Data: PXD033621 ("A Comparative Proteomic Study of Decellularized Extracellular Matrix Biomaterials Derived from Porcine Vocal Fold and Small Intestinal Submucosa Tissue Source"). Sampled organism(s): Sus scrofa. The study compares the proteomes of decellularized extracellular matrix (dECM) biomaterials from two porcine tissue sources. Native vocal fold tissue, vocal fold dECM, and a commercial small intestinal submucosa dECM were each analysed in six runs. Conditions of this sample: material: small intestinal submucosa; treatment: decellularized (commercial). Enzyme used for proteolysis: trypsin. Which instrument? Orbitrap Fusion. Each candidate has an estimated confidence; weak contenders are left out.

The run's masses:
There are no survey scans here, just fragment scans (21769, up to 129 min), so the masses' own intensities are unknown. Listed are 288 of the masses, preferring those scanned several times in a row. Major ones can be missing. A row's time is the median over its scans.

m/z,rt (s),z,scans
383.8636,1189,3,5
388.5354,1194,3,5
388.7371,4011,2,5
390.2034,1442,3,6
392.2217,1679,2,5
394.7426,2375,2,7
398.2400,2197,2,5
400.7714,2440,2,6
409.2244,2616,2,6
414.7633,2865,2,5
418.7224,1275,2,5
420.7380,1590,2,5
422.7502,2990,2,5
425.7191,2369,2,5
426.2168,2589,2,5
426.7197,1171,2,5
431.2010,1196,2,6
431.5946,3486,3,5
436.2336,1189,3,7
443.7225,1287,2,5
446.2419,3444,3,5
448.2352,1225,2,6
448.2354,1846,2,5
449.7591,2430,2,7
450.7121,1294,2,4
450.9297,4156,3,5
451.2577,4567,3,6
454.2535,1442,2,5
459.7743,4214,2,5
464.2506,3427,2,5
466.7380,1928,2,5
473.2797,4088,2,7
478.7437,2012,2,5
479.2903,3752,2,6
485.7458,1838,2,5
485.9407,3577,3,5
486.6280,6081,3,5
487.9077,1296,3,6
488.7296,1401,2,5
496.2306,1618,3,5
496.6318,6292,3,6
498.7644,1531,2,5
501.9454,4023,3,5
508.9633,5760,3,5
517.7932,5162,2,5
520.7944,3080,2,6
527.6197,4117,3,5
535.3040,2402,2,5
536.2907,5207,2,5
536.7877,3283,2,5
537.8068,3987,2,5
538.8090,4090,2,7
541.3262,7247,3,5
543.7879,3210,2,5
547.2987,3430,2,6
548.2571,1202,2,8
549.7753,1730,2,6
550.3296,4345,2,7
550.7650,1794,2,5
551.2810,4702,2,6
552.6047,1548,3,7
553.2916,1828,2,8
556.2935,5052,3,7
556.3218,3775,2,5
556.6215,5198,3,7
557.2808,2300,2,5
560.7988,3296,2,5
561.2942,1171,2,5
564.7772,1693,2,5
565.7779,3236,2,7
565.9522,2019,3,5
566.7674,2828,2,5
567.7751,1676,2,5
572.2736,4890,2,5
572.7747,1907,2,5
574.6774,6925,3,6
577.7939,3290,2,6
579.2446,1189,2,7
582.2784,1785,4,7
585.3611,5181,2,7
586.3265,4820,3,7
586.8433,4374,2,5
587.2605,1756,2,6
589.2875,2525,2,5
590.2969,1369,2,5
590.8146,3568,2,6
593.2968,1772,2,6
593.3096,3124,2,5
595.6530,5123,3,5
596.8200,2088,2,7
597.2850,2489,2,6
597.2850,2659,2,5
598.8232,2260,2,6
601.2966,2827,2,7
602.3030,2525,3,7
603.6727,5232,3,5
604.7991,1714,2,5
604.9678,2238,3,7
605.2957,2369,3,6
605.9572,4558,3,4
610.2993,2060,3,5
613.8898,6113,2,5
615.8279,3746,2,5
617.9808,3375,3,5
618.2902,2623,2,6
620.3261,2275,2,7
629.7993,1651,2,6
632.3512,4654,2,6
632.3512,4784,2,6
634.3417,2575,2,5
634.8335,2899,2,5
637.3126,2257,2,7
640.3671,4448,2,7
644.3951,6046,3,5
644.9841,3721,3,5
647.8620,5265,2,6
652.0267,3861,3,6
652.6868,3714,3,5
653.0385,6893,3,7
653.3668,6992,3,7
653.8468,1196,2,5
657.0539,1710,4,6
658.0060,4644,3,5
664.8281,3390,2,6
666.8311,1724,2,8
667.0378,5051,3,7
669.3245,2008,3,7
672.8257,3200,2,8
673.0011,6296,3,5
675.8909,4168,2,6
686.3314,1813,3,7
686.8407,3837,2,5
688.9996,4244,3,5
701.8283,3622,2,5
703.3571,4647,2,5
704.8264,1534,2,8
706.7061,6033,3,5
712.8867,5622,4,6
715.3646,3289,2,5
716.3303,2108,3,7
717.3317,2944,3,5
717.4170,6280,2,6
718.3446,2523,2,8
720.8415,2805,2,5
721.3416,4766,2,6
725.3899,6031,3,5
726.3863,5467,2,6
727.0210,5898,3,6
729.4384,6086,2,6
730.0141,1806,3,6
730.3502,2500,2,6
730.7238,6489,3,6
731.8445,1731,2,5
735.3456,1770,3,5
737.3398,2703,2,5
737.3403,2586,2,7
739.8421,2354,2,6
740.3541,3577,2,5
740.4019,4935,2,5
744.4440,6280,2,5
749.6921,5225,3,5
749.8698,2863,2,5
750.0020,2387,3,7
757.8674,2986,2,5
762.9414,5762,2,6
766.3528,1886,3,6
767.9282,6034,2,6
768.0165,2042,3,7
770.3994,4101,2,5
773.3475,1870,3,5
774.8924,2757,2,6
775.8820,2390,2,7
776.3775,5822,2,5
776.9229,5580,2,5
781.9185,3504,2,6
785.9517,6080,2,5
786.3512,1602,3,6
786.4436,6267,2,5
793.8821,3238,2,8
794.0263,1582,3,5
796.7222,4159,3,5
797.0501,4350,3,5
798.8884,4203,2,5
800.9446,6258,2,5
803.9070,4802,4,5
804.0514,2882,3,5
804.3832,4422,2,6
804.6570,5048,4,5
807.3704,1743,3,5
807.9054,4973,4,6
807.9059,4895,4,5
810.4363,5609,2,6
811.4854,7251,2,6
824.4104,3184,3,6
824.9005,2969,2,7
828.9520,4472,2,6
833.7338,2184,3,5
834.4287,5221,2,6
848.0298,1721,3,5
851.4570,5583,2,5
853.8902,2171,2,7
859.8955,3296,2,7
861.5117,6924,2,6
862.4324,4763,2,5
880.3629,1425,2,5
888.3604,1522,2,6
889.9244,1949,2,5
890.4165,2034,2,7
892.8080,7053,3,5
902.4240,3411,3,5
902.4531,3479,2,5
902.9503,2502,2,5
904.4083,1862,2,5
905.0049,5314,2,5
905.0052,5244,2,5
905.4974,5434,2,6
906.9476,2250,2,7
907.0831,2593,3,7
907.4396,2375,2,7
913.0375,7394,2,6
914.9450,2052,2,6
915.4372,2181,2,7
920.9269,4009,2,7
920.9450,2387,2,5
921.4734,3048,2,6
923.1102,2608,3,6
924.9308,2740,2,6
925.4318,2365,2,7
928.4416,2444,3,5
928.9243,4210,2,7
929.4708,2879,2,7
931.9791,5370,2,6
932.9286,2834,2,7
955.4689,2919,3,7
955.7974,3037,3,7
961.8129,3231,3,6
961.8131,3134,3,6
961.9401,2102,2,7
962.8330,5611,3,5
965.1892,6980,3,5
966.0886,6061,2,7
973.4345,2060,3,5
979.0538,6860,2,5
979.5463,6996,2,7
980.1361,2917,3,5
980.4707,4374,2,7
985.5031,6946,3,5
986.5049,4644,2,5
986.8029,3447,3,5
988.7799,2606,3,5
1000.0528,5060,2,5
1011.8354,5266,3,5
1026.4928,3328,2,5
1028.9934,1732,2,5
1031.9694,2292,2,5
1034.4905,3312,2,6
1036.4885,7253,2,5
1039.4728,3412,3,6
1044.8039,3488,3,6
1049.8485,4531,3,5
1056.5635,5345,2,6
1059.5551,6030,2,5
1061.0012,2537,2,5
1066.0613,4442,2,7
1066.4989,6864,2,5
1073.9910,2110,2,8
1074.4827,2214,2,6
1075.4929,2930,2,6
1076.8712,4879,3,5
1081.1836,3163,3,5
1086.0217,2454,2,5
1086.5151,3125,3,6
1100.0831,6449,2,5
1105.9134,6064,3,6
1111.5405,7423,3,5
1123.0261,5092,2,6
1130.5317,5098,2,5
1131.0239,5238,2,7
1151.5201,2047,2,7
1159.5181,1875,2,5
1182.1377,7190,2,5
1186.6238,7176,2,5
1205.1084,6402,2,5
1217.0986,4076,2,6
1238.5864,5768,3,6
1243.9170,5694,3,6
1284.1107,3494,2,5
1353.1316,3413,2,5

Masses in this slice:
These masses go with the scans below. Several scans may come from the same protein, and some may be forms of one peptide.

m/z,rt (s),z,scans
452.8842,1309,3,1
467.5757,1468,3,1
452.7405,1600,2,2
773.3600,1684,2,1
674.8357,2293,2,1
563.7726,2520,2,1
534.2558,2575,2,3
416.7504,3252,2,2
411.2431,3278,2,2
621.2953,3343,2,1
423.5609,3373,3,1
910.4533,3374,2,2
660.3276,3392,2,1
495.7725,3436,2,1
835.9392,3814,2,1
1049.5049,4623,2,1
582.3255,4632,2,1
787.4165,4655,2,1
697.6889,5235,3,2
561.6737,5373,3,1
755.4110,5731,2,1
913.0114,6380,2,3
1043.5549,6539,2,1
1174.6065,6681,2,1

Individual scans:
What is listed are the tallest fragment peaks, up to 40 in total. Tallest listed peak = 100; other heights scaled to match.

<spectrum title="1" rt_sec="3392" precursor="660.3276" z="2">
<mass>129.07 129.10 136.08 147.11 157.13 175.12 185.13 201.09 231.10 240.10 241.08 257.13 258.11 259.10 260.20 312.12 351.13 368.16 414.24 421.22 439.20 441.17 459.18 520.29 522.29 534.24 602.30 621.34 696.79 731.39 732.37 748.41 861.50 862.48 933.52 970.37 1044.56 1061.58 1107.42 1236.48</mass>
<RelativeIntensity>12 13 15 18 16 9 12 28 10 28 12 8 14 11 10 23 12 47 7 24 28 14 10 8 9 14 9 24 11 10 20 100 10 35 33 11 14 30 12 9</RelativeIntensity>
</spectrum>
Ions assigned: y1-H2O = 129.10, y1 = 147.11, a2 = 231.10, b2-H2O = 241.08, b2 = 259.10, b3-H2O = 312.12, b4-H2O = 441.17, b4 = 459.18, y10-H2O(2+) = 522.29, int. PASAFQ = 602.30, y7-NH3 = 731.39, y7 = 748.41, y8 = 861.50, y10-NH3 = 1044.56, y10 = 1061.58
What it could be: {"EEAEIPASAFQK": 0.90}
From: Caveolae associated protein 3 (CAVIN3, A0A4X1SF55)

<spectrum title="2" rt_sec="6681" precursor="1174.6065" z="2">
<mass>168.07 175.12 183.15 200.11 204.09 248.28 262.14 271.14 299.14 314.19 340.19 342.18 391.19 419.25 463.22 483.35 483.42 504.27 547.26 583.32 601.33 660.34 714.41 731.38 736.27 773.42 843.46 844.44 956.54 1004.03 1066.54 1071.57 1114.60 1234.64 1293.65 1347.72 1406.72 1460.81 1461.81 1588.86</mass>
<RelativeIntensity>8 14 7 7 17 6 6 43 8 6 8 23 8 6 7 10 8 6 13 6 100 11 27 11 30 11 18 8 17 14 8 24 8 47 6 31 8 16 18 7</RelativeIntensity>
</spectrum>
Ions assigned: int. AQ = 200.11, y2 = 262.14, b3 = 271.14, a4 = 314.19, int. ELP = 340.19, b4 = 342.18, y3 = 391.19, y4 = 504.27, int. PSSFQ = 547.26, y5-H2O = 583.32, y5 = 601.33, int. PSSFQL = 660.34, y6 = 714.41, y7 = 843.46, y8 = 956.54, y17(2+) = 1004.03, y9 = 1071.57, b11 = 1114.60, y10 = 1234.64, y11 = 1347.72, y12 = 1460.81, y12 13C = 1461.81, y13 = 1588.86
What it could be: {"AAQAPSSFQLLYDLELPIEDK": 0.99}
From: C-1-tetrahydrofolate synthase, cytoplasmic (MTHFD1, A0A8D0SJK3)

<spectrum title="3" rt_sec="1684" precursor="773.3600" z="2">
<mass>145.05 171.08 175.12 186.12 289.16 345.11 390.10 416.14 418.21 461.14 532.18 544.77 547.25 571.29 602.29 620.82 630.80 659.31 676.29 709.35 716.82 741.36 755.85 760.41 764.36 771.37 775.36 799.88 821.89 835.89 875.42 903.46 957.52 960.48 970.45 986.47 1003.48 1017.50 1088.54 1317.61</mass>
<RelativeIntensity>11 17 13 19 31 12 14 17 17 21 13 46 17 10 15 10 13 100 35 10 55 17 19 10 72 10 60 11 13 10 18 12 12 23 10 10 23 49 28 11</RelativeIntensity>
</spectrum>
Ions assigned: y1 = 175.12, int. GK = 186.12, y2 = 289.16, int. DGGD = 345.11, y3 = 418.21, y10(2+) = 544.77, y4 = 547.25, y11(2+) = 602.29, y12(2+) = 630.80, y13(2+) = 659.31, y5 = 676.29, y14(2+) = 716.82, precursor-H2O(2+) = 764.36, b9 = 771.37, y6 = 775.36, y7 = 903.46, y8 = 960.48, y9 = 1017.50, y10 = 1088.54, y13 = 1317.61
What it could be: {"LDGGDAGGKVEEENR": 0.99}
From: B-cell receptor-associated protein (A0A480VNC1)

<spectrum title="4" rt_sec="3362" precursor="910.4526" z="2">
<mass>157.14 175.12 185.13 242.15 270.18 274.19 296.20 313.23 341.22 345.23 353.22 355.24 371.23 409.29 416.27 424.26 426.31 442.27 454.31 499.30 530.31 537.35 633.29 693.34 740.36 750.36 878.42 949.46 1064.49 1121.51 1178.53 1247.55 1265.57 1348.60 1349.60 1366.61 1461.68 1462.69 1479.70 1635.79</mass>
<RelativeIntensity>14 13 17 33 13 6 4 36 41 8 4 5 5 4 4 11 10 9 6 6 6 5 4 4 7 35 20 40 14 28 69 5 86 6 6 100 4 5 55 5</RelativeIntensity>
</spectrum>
Ions assigned: a2 = 157.14, y1 = 175.12, b2 = 185.13, b3 = 242.15, int. IGV = 270.18, y2 = 274.19, a4 = 313.23, b4 = 341.22, y3 = 345.23, int. GVLT = 371.23, y4 = 416.27, a5 = 426.31, b5 = 454.31, y5 = 530.31, b6-H2O = 537.35, y13(2+) = 633.29, y6 = 693.34, y15(2+) = 740.36, y7 = 750.36, y8 = 878.42, y9 = 949.46, y10 = 1064.49, y11 = 1121.51, y12 = 1178.53, y13-H2O = 1247.55, y13 = 1265.57, y14-H2O = 1348.60, y14-NH3 = 1349.60, y14 = 1366.61, y15-H2O = 1461.68, y15-H2O 13C = 1462.69, y15 = 1479.70, y17 = 1635.79
What it could be: {"AIGVLTSGGDAQGM(diox)NAAVR": 0.90}
From: ATP-dependent 6-phosphofructokinase (A0A480PMR5)

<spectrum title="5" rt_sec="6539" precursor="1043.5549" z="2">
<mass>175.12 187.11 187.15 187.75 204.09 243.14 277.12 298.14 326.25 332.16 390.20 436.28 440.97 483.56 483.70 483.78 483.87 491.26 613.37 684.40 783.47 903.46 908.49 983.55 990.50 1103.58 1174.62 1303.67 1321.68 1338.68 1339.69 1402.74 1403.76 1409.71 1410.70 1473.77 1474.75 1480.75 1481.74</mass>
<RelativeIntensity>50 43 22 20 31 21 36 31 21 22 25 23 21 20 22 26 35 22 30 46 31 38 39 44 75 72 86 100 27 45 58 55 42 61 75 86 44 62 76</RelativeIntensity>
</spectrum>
Ions assigned: none
What it could be: no confident match

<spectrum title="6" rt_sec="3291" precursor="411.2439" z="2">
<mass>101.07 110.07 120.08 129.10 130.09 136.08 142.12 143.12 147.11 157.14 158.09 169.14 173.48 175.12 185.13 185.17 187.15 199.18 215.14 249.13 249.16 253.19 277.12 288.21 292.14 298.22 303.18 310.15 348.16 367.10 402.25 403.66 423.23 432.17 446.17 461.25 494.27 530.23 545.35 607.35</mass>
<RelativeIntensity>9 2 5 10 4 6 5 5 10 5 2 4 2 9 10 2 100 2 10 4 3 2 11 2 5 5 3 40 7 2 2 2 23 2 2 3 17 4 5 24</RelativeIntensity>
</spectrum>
Ions assigned: y1-H2O = 129.10, y1-NH3 = 130.09, y1 = 147.11, int. LA-CO = 157.14, int. LA = 185.13, a2 = 187.15, b2 = 215.14, int. LM(diox)-CO = 249.13, int. LM(diox) = 277.12, y2-H2O = 292.14, int. ILA = 298.22, y2 = 310.15, int. ALM(diox) = 348.16, y3 = 423.23, int. LALM(diox) = 461.25, y4 = 494.27, y5 = 607.35
What it could be: {"TILALM(diox)K": 0.90}
From: Annexin (A0A480XZU6)

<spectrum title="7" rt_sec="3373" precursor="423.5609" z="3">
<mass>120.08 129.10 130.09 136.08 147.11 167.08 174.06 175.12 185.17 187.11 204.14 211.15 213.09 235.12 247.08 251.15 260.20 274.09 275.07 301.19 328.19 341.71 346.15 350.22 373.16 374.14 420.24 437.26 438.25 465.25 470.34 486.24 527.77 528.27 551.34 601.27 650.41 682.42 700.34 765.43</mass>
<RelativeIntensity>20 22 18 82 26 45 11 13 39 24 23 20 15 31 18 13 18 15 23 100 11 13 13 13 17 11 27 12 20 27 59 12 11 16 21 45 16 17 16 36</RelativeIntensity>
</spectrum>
Ions assigned: y1-H2O = 129.10, y1-NH3 = 130.09, y1 = 147.11, y2-NH3 = 187.11, y2 = 204.14, int. LH = 251.15, b2-H2O = 274.09, b2-NH3 = 275.07, y3 = 301.19, int. VID = 328.19, int. VLH = 350.22, b3-H2O = 373.16, b3-NH3 = 374.14, y4-H2O = 420.24, y4 = 438.25, int. DVLH = 465.25, b4-H2O = 486.24, y5 = 551.34, b5-H2O = 601.27, y6 = 650.41, b6-H2O = 700.34, y7 = 765.43
What it could be: {"QM(diox)VIDVLHPGK": 0.90}
From: 40S ribosomal protein S24 (A0A8D1JI61)

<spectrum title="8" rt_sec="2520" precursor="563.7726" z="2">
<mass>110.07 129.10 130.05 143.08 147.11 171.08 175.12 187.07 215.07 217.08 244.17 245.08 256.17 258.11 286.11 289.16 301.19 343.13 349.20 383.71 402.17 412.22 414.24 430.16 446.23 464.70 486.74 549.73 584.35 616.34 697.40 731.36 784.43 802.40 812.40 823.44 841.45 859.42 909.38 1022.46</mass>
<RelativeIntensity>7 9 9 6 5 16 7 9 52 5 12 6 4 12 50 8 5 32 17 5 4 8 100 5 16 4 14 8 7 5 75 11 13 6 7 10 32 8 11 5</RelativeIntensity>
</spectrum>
Ions assigned: y1-H2O = 129.10, y1 = 147.11, y2 = 244.17, a3 = 258.11, b3 = 286.11, y3 = 301.19, b4 = 343.13, y8-H2O(2+) = 383.71, y9-H2O(2+) = 412.22, y6 = 584.35, y8 = 784.43, y9-H2O = 823.44, y9 = 841.45
What it could be: {"GDP(ox)GEAGP(ox)IGPK": 0.70}
From: Collagen type XXIII alpha 1 chain (A0A4X1VR57), if the peptide is right

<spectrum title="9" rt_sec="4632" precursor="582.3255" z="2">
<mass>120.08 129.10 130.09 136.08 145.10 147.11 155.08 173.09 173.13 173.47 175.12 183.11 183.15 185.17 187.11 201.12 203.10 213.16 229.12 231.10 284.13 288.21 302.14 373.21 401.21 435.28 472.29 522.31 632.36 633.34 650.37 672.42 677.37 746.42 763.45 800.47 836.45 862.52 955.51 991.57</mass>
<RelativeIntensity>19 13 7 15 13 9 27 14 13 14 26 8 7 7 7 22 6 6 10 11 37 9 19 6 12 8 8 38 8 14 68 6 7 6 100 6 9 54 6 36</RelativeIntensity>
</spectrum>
Ions assigned: immonium F = 120.08, a2 = 145.10, b2-H2O = 155.08, b2 = 173.09, y1 = 175.12, int. VL-CO = 185.17, int. EV-CO = 201.12, int. TE-CO = 203.10, int. VL = 213.16, int. EV = 229.12, int. TE = 231.10, b3-H2O = 284.13, y2 = 288.21, b3 = 302.14, a4 = 373.21, b4 = 401.21, y3 = 435.28, y4 = 522.31, y5-H2O = 632.36, y5-NH3 = 633.34, y5 = 650.37, y6-NH3 = 746.42, y6 = 763.45, y7 = 862.52, y8 = 991.57
What it could be: {"ATEVLQSFLR": 0.99}
From: Guanylate-binding protein 7 (LOC100155195, A0A4X1U9G3)

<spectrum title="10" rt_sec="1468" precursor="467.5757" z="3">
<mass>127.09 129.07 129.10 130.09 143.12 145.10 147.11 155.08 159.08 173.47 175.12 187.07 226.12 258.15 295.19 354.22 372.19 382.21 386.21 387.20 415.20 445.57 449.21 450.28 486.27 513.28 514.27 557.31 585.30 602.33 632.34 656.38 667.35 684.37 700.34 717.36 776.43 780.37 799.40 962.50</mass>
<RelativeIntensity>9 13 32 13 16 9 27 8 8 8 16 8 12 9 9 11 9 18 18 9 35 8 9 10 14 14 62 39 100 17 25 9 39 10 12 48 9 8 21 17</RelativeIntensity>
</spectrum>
Ions assigned: y1-H2O = 129.10, y1-NH3 = 130.09, y1 = 147.11, int. DA-CO = 159.08, int. DA = 187.07, y2-NH3 = 258.15, y3-NH3 = 386.21, a3 = 387.20, b3 = 415.20, a4 = 486.27, y4-H2O = 513.28, b4 = 514.27, a5 = 557.31, b5 = 585.30, y5 = 602.33, a6 = 656.38, b6-NH3 = 667.35, b6 = 684.37, y6-NH3 = 700.34, y6 = 717.36, b7 = 799.40
What it could be: {"REEVAVDAQQQK": 0.99}
From: Plectin (A0A480MMV1)

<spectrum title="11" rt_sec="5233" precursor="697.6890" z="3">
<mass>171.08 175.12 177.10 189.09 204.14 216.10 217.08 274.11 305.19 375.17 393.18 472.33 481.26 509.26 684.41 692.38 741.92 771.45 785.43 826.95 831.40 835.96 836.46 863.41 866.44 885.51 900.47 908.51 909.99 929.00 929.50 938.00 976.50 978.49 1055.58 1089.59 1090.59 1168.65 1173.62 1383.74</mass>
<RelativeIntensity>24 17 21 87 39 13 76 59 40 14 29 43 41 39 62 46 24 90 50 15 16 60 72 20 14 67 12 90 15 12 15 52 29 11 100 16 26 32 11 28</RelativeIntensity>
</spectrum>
Ions assigned: y1 = 175.12, a2 = 189.09, int. SQ = 216.10, b2 = 217.08, b3 = 274.11, int. GFTS = 393.18, y4 = 472.33, y6 = 684.41, y12(2+) = 692.38, y13(2+) = 741.92, y7 = 771.45, y14(2+) = 785.43, y15-H2O(2+) = 826.95, y15(2+) = 835.96, y15(2+) 13C = 836.46, y8 = 908.51, y17-H2O(2+) = 929.00, y17-H2O(2+) 13C = 929.50, y17(2+) = 938.00, y9 = 1055.58, y10 = 1168.65, y12 = 1383.74
What it could be: {"SEGFTSVSQIFHSPDLAIR": 0.99}
From: Serpin domain-containing protein (A0A8D1YTQ7)

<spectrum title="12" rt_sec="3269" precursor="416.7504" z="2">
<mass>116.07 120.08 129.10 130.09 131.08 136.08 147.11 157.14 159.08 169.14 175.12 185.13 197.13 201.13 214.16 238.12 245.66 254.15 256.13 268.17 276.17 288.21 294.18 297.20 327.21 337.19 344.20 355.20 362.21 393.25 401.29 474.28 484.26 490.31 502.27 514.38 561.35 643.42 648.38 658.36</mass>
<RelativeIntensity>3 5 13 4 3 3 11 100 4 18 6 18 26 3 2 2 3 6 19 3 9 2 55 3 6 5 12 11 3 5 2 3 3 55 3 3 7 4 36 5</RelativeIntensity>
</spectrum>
Ions assigned: immonium F = 120.08, y1-H2O = 129.10, y1-NH3 = 130.09, int. SA-CO = 131.08, y1 = 147.11, a2 = 157.14, int. SA = 159.08, int. PV-CO = 169.14, b2 = 185.13, int. PV = 197.13, int. LS = 201.13, int. SAP-H2O = 238.12, y4(2+) = 245.66, b3-H2O = 254.15, int. SAP = 256.13, int. APV = 268.17, y2-H2O = 276.17, y2 = 294.18, int. PVF = 344.20, int. SAPV = 355.20, y3 = 393.25, y4 = 490.31, y5 = 561.35, y6 = 648.38
What it could be: {"ALSAPVFK": 0.99}
From: Serpin domain-containing protein (A0A8D1YTQ7)

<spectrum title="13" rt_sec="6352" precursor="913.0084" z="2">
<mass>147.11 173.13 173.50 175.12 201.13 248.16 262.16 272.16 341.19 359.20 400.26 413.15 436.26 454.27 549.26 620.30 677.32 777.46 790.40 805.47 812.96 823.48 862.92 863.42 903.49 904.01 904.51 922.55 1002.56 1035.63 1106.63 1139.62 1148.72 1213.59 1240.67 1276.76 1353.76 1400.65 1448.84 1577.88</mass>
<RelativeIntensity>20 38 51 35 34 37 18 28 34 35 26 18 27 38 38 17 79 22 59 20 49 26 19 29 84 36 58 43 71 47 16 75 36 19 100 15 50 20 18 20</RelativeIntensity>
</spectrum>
Ions assigned: y1 = 147.11, a2 = 173.13, b2 = 201.13, y2 = 248.16, b3 = 272.16, b4-H2O = 341.19, b4 = 359.20, b5-H2O = 454.27, y5 = 549.26, y6 = 620.30, y7 = 677.32, y8 = 790.40, b8-H2O = 805.47, y16(2+) = 812.96, b8 = 823.48, y9 = 903.49, precursor-H2O(2+) = 904.01, precursor-NH3(2+) = 904.51, b9 = 922.55, y10 = 1002.56, b10 = 1035.63, y11 = 1139.62, b11 = 1148.72, y12 = 1240.67, b13 = 1276.76, y13 = 1353.76, b15 = 1448.84, b16 = 1577.88
What it could be: {"SIASLLTHVLLGAGDETK": 0.99}
From: Serpin domain-containing protein (A0A8D1YTQ7)

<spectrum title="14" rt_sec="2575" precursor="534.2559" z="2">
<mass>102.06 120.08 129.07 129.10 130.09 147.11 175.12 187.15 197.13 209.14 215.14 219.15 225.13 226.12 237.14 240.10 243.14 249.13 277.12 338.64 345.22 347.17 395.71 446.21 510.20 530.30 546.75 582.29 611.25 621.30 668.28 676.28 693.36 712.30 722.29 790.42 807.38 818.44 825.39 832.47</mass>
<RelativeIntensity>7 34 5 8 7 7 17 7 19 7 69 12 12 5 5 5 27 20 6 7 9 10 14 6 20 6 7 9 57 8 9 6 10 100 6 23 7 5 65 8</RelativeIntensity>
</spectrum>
Ions assigned: a1 = 102.06, y1 = 175.12, a2 = 215.14, b2-H2O = 225.13, b2 = 243.14, y3 = 347.17, y4 = 510.20, y5 = 611.25, y6 = 712.30, y7-H2O = 807.38, y7 = 825.39
What it could be: {"ELLTTM(diox)GDR": 0.90}
From: Myosin regulatory light polypeptide 9 (MYL9, P29269)

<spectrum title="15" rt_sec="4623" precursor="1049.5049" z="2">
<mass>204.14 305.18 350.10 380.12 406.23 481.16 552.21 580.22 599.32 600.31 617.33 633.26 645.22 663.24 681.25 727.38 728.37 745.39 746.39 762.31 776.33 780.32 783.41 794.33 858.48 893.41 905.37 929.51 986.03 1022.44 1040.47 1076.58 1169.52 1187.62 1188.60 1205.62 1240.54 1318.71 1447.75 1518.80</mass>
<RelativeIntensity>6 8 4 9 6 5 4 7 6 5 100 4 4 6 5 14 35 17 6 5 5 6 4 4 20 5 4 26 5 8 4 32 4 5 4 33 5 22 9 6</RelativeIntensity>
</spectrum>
Ions assigned: y2 = 204.14, y3 = 305.18, int. M(diox)DA = 350.10, int. TM(diox)D = 380.12, y4 = 406.23, int. TTM(diox)D = 481.16, y6-H2O = 599.32, y6-NH3 = 600.31, y6 = 617.33, b6-H2O = 633.26, y7-H2O = 727.38, y7-NH3 = 728.37, y7 = 745.39, b7-H2O = 762.31, b7 = 780.32, y8 = 858.48, b8 = 893.41, y9 = 929.51, b9 = 1022.44, y10 = 1076.58, b10 = 1169.52, y11-H2O = 1187.62, y11-NH3 = 1188.60, y11 = 1205.62, b11 = 1240.54, y12 = 1318.71, y13 = 1447.75, y14 = 1518.80
What it could be: {"VTTM(diox)DAELEFAIQPNTTGK": 0.85}
From: Moesin (MSN, P26042) (or a close relative)

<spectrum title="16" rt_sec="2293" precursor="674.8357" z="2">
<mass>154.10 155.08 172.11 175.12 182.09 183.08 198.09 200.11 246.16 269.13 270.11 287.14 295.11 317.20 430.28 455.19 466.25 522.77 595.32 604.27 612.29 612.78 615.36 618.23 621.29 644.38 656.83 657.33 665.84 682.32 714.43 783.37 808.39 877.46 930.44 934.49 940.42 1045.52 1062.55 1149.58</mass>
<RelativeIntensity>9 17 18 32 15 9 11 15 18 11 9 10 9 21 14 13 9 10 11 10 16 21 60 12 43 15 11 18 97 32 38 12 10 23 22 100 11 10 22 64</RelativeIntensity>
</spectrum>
Ions assigned: a2 = 172.11, y1 = 175.12, b2-H2O = 182.09, b2-NH3 = 183.08, b2 = 200.11, y2 = 246.16, b3-H2O = 269.13, b3-NH3 = 270.11, b3 = 287.14, y3 = 317.20, y4 = 430.28, b5-NH3 = 455.19, y6 = 615.36, b6-NH3 = 618.23, precursor-H2O(2+) = 665.84, y7 = 714.43, y8 = 877.46, y9 = 934.49, y10-NH3 = 1045.52, y10 = 1062.55, y11 = 1149.58
What it could be: {"QASQGM(diox)VGQLAAR": 0.90}
From: RuvB-like helicase (A0A480JT72)

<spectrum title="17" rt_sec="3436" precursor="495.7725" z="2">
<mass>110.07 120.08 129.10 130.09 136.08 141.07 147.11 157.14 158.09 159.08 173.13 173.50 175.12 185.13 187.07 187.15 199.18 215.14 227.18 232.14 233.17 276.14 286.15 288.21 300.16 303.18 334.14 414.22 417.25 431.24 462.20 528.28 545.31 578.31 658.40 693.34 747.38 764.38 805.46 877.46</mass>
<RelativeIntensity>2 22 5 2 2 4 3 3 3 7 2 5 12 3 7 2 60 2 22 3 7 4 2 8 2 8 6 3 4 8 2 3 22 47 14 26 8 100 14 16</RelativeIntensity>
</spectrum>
Ions assigned: immonium F = 120.08, int. LA-CO = 157.14, y1-NH3 = 158.09, int. AD-CO = 159.08, y1 = 175.12, int. LA = 185.13, int. AD = 187.07, a2 = 199.18, b2 = 227.18, y2 = 232.14, int. FQ = 276.14, y3-NH3 = 286.15, int. LAD = 300.16, y3 = 303.18, int. ADF = 334.14, y4-NH3 = 414.22, y4 = 431.24, int. ADFQ = 462.20, y5 = 578.31, y6 = 693.34, y7 = 764.38, y8 = 877.46
What it could be: {"LLADFQAGR": 0.99}
From: Plectin (A0A480MMV1)

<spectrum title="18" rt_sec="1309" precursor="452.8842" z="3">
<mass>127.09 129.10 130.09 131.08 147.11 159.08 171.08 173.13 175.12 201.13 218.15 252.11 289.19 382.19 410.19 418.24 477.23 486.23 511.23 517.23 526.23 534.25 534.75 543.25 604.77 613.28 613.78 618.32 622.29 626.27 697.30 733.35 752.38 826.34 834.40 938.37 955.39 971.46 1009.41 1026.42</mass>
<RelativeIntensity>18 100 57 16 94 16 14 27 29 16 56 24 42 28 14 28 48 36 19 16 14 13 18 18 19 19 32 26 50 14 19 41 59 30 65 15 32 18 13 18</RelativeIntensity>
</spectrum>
Ions assigned: y1-H2O = 129.10, y1-NH3 = 130.09, int. SA-CO = 131.08, y1 = 147.11, int. SA = 159.08, a2 = 173.13, b2 = 201.13, y2 = 218.15, int. NH = 252.11, y3 = 289.19, int. SANH = 410.19, y4 = 418.24, y9-H2O(2+) = 477.23, y9(2+) = 486.23, y10-H2O(2+) = 534.25, b10(2+) = 534.75, y10(2+) = 543.25, y12-H2O(2+) = 613.28, y12-NH3(2+) = 613.78, y6 = 618.32, y12(2+) = 622.29, y7 = 733.35, y8 = 834.40, y9 = 971.46
What it could be: {"ISANHTDAEEAAK": 0.99}
From: Fc gamma receptor II (Q461P7)

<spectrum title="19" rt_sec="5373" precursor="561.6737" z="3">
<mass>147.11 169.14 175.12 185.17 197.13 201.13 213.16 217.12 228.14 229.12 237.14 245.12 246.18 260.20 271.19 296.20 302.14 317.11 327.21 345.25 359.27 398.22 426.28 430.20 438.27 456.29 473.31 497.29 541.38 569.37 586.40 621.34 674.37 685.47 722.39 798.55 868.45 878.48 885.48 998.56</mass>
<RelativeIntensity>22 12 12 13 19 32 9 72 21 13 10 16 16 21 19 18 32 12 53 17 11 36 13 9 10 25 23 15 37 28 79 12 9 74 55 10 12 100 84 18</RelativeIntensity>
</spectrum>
Ions assigned: y1 = 147.11, y2 = 260.20, int. SND = 317.11, int. VIN = 327.21, y3 = 359.27, int. VINV = 426.28, int. LSND = 430.20, b4-H2O = 438.27, b4 = 456.29, y4 = 473.31, a5 = 541.38, b5 = 569.37, y5 = 586.40, y6 = 685.47, y7 = 798.55, b8-NH3 = 868.45, b8 = 885.48, b9 = 998.56
What it could be: {"KLDVLSNDLVINVLK": 0.99}
From: Fructose-1,6-bisphosphatase 1 (FBP1, P00636)

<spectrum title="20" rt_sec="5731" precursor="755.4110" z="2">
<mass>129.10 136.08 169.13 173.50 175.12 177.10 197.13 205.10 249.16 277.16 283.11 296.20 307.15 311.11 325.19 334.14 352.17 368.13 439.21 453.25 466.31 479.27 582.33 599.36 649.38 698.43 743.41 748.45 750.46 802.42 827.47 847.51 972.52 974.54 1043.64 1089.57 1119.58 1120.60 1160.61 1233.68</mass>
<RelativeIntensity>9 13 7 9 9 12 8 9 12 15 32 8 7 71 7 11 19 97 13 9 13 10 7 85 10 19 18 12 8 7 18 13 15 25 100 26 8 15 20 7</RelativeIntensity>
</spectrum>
Ions assigned: y1-H2O = 129.10, int. VP-CO = 169.13, int. FG-CO = 177.10, int. VP = 197.13, int. FG = 205.10, y2-NH3 = 277.16, a2 = 283.11, int. VPV = 296.20, b2 = 311.11, b3 = 368.13, int. PVVVA = 466.31, y4 = 479.27, y6 = 649.38, y7 = 748.45, y8 = 847.51, y10 = 1043.64
What it could be: {"M(diox)FGVPVVVAVNAFK": 0.85}
From: C-1-tetrahydrofolate synthase, cytoplasmic (MTHFD1, A0A8D0SJK3)

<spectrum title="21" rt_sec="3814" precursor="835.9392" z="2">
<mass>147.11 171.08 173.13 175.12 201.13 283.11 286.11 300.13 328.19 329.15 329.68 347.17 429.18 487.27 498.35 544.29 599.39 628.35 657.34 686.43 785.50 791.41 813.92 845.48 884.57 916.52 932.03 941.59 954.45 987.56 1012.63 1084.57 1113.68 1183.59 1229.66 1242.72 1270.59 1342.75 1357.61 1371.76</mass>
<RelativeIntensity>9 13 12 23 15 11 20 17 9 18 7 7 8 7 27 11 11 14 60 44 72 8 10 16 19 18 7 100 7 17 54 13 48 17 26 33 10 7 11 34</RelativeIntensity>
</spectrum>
Ions assigned: y1 = 175.12, b3-NH3 = 283.11, b3 = 300.13, b4 = 429.18, y4 = 498.35, y5 = 599.39, y6 = 686.43, y7 = 785.50, y8 = 884.57, y9 = 941.59, y10 = 1012.63, y11 = 1113.68, y12 = 1242.72, y13 = 1371.76
What it could be: {"NGQEETAGVVSTPLIR": 0.99}
From: SLA class II histocompatibility antigen, DQ haplotype D beta chain (P15983)

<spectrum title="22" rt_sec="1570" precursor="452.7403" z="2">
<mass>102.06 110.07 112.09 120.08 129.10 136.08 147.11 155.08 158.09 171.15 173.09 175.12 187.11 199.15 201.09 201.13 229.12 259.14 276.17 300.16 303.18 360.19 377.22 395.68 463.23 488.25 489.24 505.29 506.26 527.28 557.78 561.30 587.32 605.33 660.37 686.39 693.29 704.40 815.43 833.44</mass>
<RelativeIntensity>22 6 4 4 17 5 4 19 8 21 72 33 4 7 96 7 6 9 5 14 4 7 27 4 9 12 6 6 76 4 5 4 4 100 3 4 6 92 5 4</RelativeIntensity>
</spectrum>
Ions assigned: immonium E = 102.06, immonium R-NH3 = 112.09, y1-NH3 = 158.09, int. VV-CO = 171.15, a2 = 173.09, y1 = 175.12, int. VV = 199.15, b2 = 201.09, int. EV-CO = 201.13, int. EV = 229.12, y2-NH3 = 259.14, y2 = 276.17, b3 = 300.16, y3-NH3 = 360.19, y3 = 377.22, y4-H2O = 488.25, y4 = 506.26, y5-H2O = 587.32, y5 = 605.33, y6-H2O = 686.39, y6 = 704.40, y7-H2O = 815.43, y7 = 833.44
What it could be: {"AEVVETTR": 0.99}
From: Plectin (A0A480MMV1)

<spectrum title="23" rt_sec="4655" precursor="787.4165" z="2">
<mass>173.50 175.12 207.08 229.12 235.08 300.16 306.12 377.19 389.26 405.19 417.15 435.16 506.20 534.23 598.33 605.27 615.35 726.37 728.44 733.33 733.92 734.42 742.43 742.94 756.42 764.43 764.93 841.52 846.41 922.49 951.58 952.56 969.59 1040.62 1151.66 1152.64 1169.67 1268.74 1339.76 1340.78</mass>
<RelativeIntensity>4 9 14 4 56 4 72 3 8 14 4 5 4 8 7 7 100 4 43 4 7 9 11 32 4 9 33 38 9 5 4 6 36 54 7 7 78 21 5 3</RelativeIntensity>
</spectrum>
Ions assigned: y1 = 175.12, a2 = 207.08, int. VE = 229.12, b2 = 235.08, int. AVE = 300.16, b3 = 306.12, a4 = 377.19, y3 = 389.26, b4 = 405.19, b5 = 534.23, y5-NH3 = 598.33, b6 = 605.27, y5 = 615.35, y6 = 728.44, b7 = 733.33, y7 = 841.52, b8 = 846.41, y8-H2O = 951.58, y8-NH3 = 952.56, y8 = 969.59, y9 = 1040.62, y10-H2O = 1151.66, y10-NH3 = 1152.64, y10 = 1169.67, y11 = 1268.74
What it could be: {"M(diox)AAVEAQLLPETLR": 0.85}
From: Serpin domain-containing protein (LOC100153899, A0A287AT48)

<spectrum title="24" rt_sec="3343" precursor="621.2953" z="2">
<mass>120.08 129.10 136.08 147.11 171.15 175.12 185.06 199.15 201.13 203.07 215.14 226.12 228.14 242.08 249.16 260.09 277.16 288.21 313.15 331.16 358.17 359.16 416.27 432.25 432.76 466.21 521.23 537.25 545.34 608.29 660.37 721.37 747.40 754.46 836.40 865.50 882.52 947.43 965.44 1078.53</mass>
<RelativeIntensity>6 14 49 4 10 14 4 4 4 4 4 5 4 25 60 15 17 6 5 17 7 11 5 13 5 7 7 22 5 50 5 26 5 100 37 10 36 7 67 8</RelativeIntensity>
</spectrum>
Ions assigned: immonium Y = 136.08, y1 = 175.12, a2 = 249.16, b2 = 277.16, int. LED = 358.17, y3 = 466.21, b4 = 521.23, y4 = 537.25, y5 = 608.29, y6 = 721.37, y7 = 836.40, y8-H2O = 947.43, y8 = 965.44, y9 = 1078.53
What it could be: {"YLEDIAAQM(diox)R": 0.90}
From: ATP-dependent 6-phosphofructokinase (A0A480PMR5)

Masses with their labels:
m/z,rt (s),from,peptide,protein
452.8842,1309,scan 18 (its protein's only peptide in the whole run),ISANHTDAEEAAK,Fc gamma receptor II (Q461P7) (rests on one peptide)
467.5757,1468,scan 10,REEVAVDAQQQK,Plectin (A0A480MMV1)
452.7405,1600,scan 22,AEVVETTR,Plectin (A0A480MMV1)
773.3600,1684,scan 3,LDGGDAGGKVEEENR,B-cell receptor-associated protein (A0A480VNC1)
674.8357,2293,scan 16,QASQGM(diox)VGQLAAR,RuvB-like helicase (A0A480JT72)
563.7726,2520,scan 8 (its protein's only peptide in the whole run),GDP(ox)GEAGP(ox)IGPK (uncertain),"Collagen type XXIII alpha 1 chain (A0A4X1VR57), if the peptide is right (rests on one peptide)"
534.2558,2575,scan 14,ELLTTM(diox)GDR,MYL9
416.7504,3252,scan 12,ALSAPVFK,Serpin domain-containing protein (A0A8D1YTQ7)
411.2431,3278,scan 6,TILALM(diox)K,Annexin (A0A480XZU6)
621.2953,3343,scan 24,YLEDIAAQM(diox)R,ATP-dependent 6-phosphofructokinase (A0A480PMR5)
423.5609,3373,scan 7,QM(diox)VIDVLHPGK,40S ribosomal protein S24 (A0A8D1JI61)
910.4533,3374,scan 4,AIGVLTSGGDAQGM(diox)NAAVR,ATP-dependent 6-phosphofructokinase (A0A480PMR5)
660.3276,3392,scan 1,EEAEIPASAFQK,CAVIN3
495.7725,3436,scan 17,LLADFQAGR,Plectin (A0A480MMV1)
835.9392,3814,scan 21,NGQEETAGVVSTPLIR,"SLA class II histocompatibility antigen, DQ haplotype D beta chain (P15983)"
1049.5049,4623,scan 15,VTTM(diox)DAELEFAIQPNTTGK,MSN (or a close relative)
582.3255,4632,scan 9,ATEVLQSFLR,Guanylate-binding protein 7 (A0A4X1U9G3)
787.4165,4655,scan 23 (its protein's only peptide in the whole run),M(diox)AAVEAQLLPETLR,Serpin domain-containing protein (A0A287AT48) (rests on one peptide)
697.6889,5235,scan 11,SEGFTSVSQIFHSPDLAIR,Serpin domain-containing protein (A0A8D1YTQ7)
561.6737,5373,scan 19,KLDVLSNDLVINVLK,FBP1
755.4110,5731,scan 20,M(diox)FGVPVVVAVNAFK,MTHFD1
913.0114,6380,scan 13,SIASLLTHVLLGAGDETK,Serpin domain-containing protein (A0A8D1YTQ7)
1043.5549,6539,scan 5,unknown,-
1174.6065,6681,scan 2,AAQAPSSFQLLYDLELPIEDK,MTHFD1

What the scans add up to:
- Scans 2 and 20: 2 peptides of C-1-tetrahydrofolate synthase, cytoplasmic (MTHFD1, A0A8D0SJK3). These scans cover residues 794-807 and 852-872 of its 982 residues.
- Scans 4 and 24: 2 peptides of ATP-dependent 6-phosphofructokinase (A0A480PMR5). These scans cover residues 17-35 and 478-487 of its 781 residues.
- Scans 10, 17 and 22: 3 peptides of Plectin (A0A480MMV1). These scans cover residues 1415-1426, 3560-3567 and 3615-3623 of its 4558 residues.
- Scans 11, 12 and 13: 3 peptides of Serpin domain-containing protein (A0A8D1YTQ7). These scans cover residues 215-232, 257-275 and 415-422 of its 542 residues.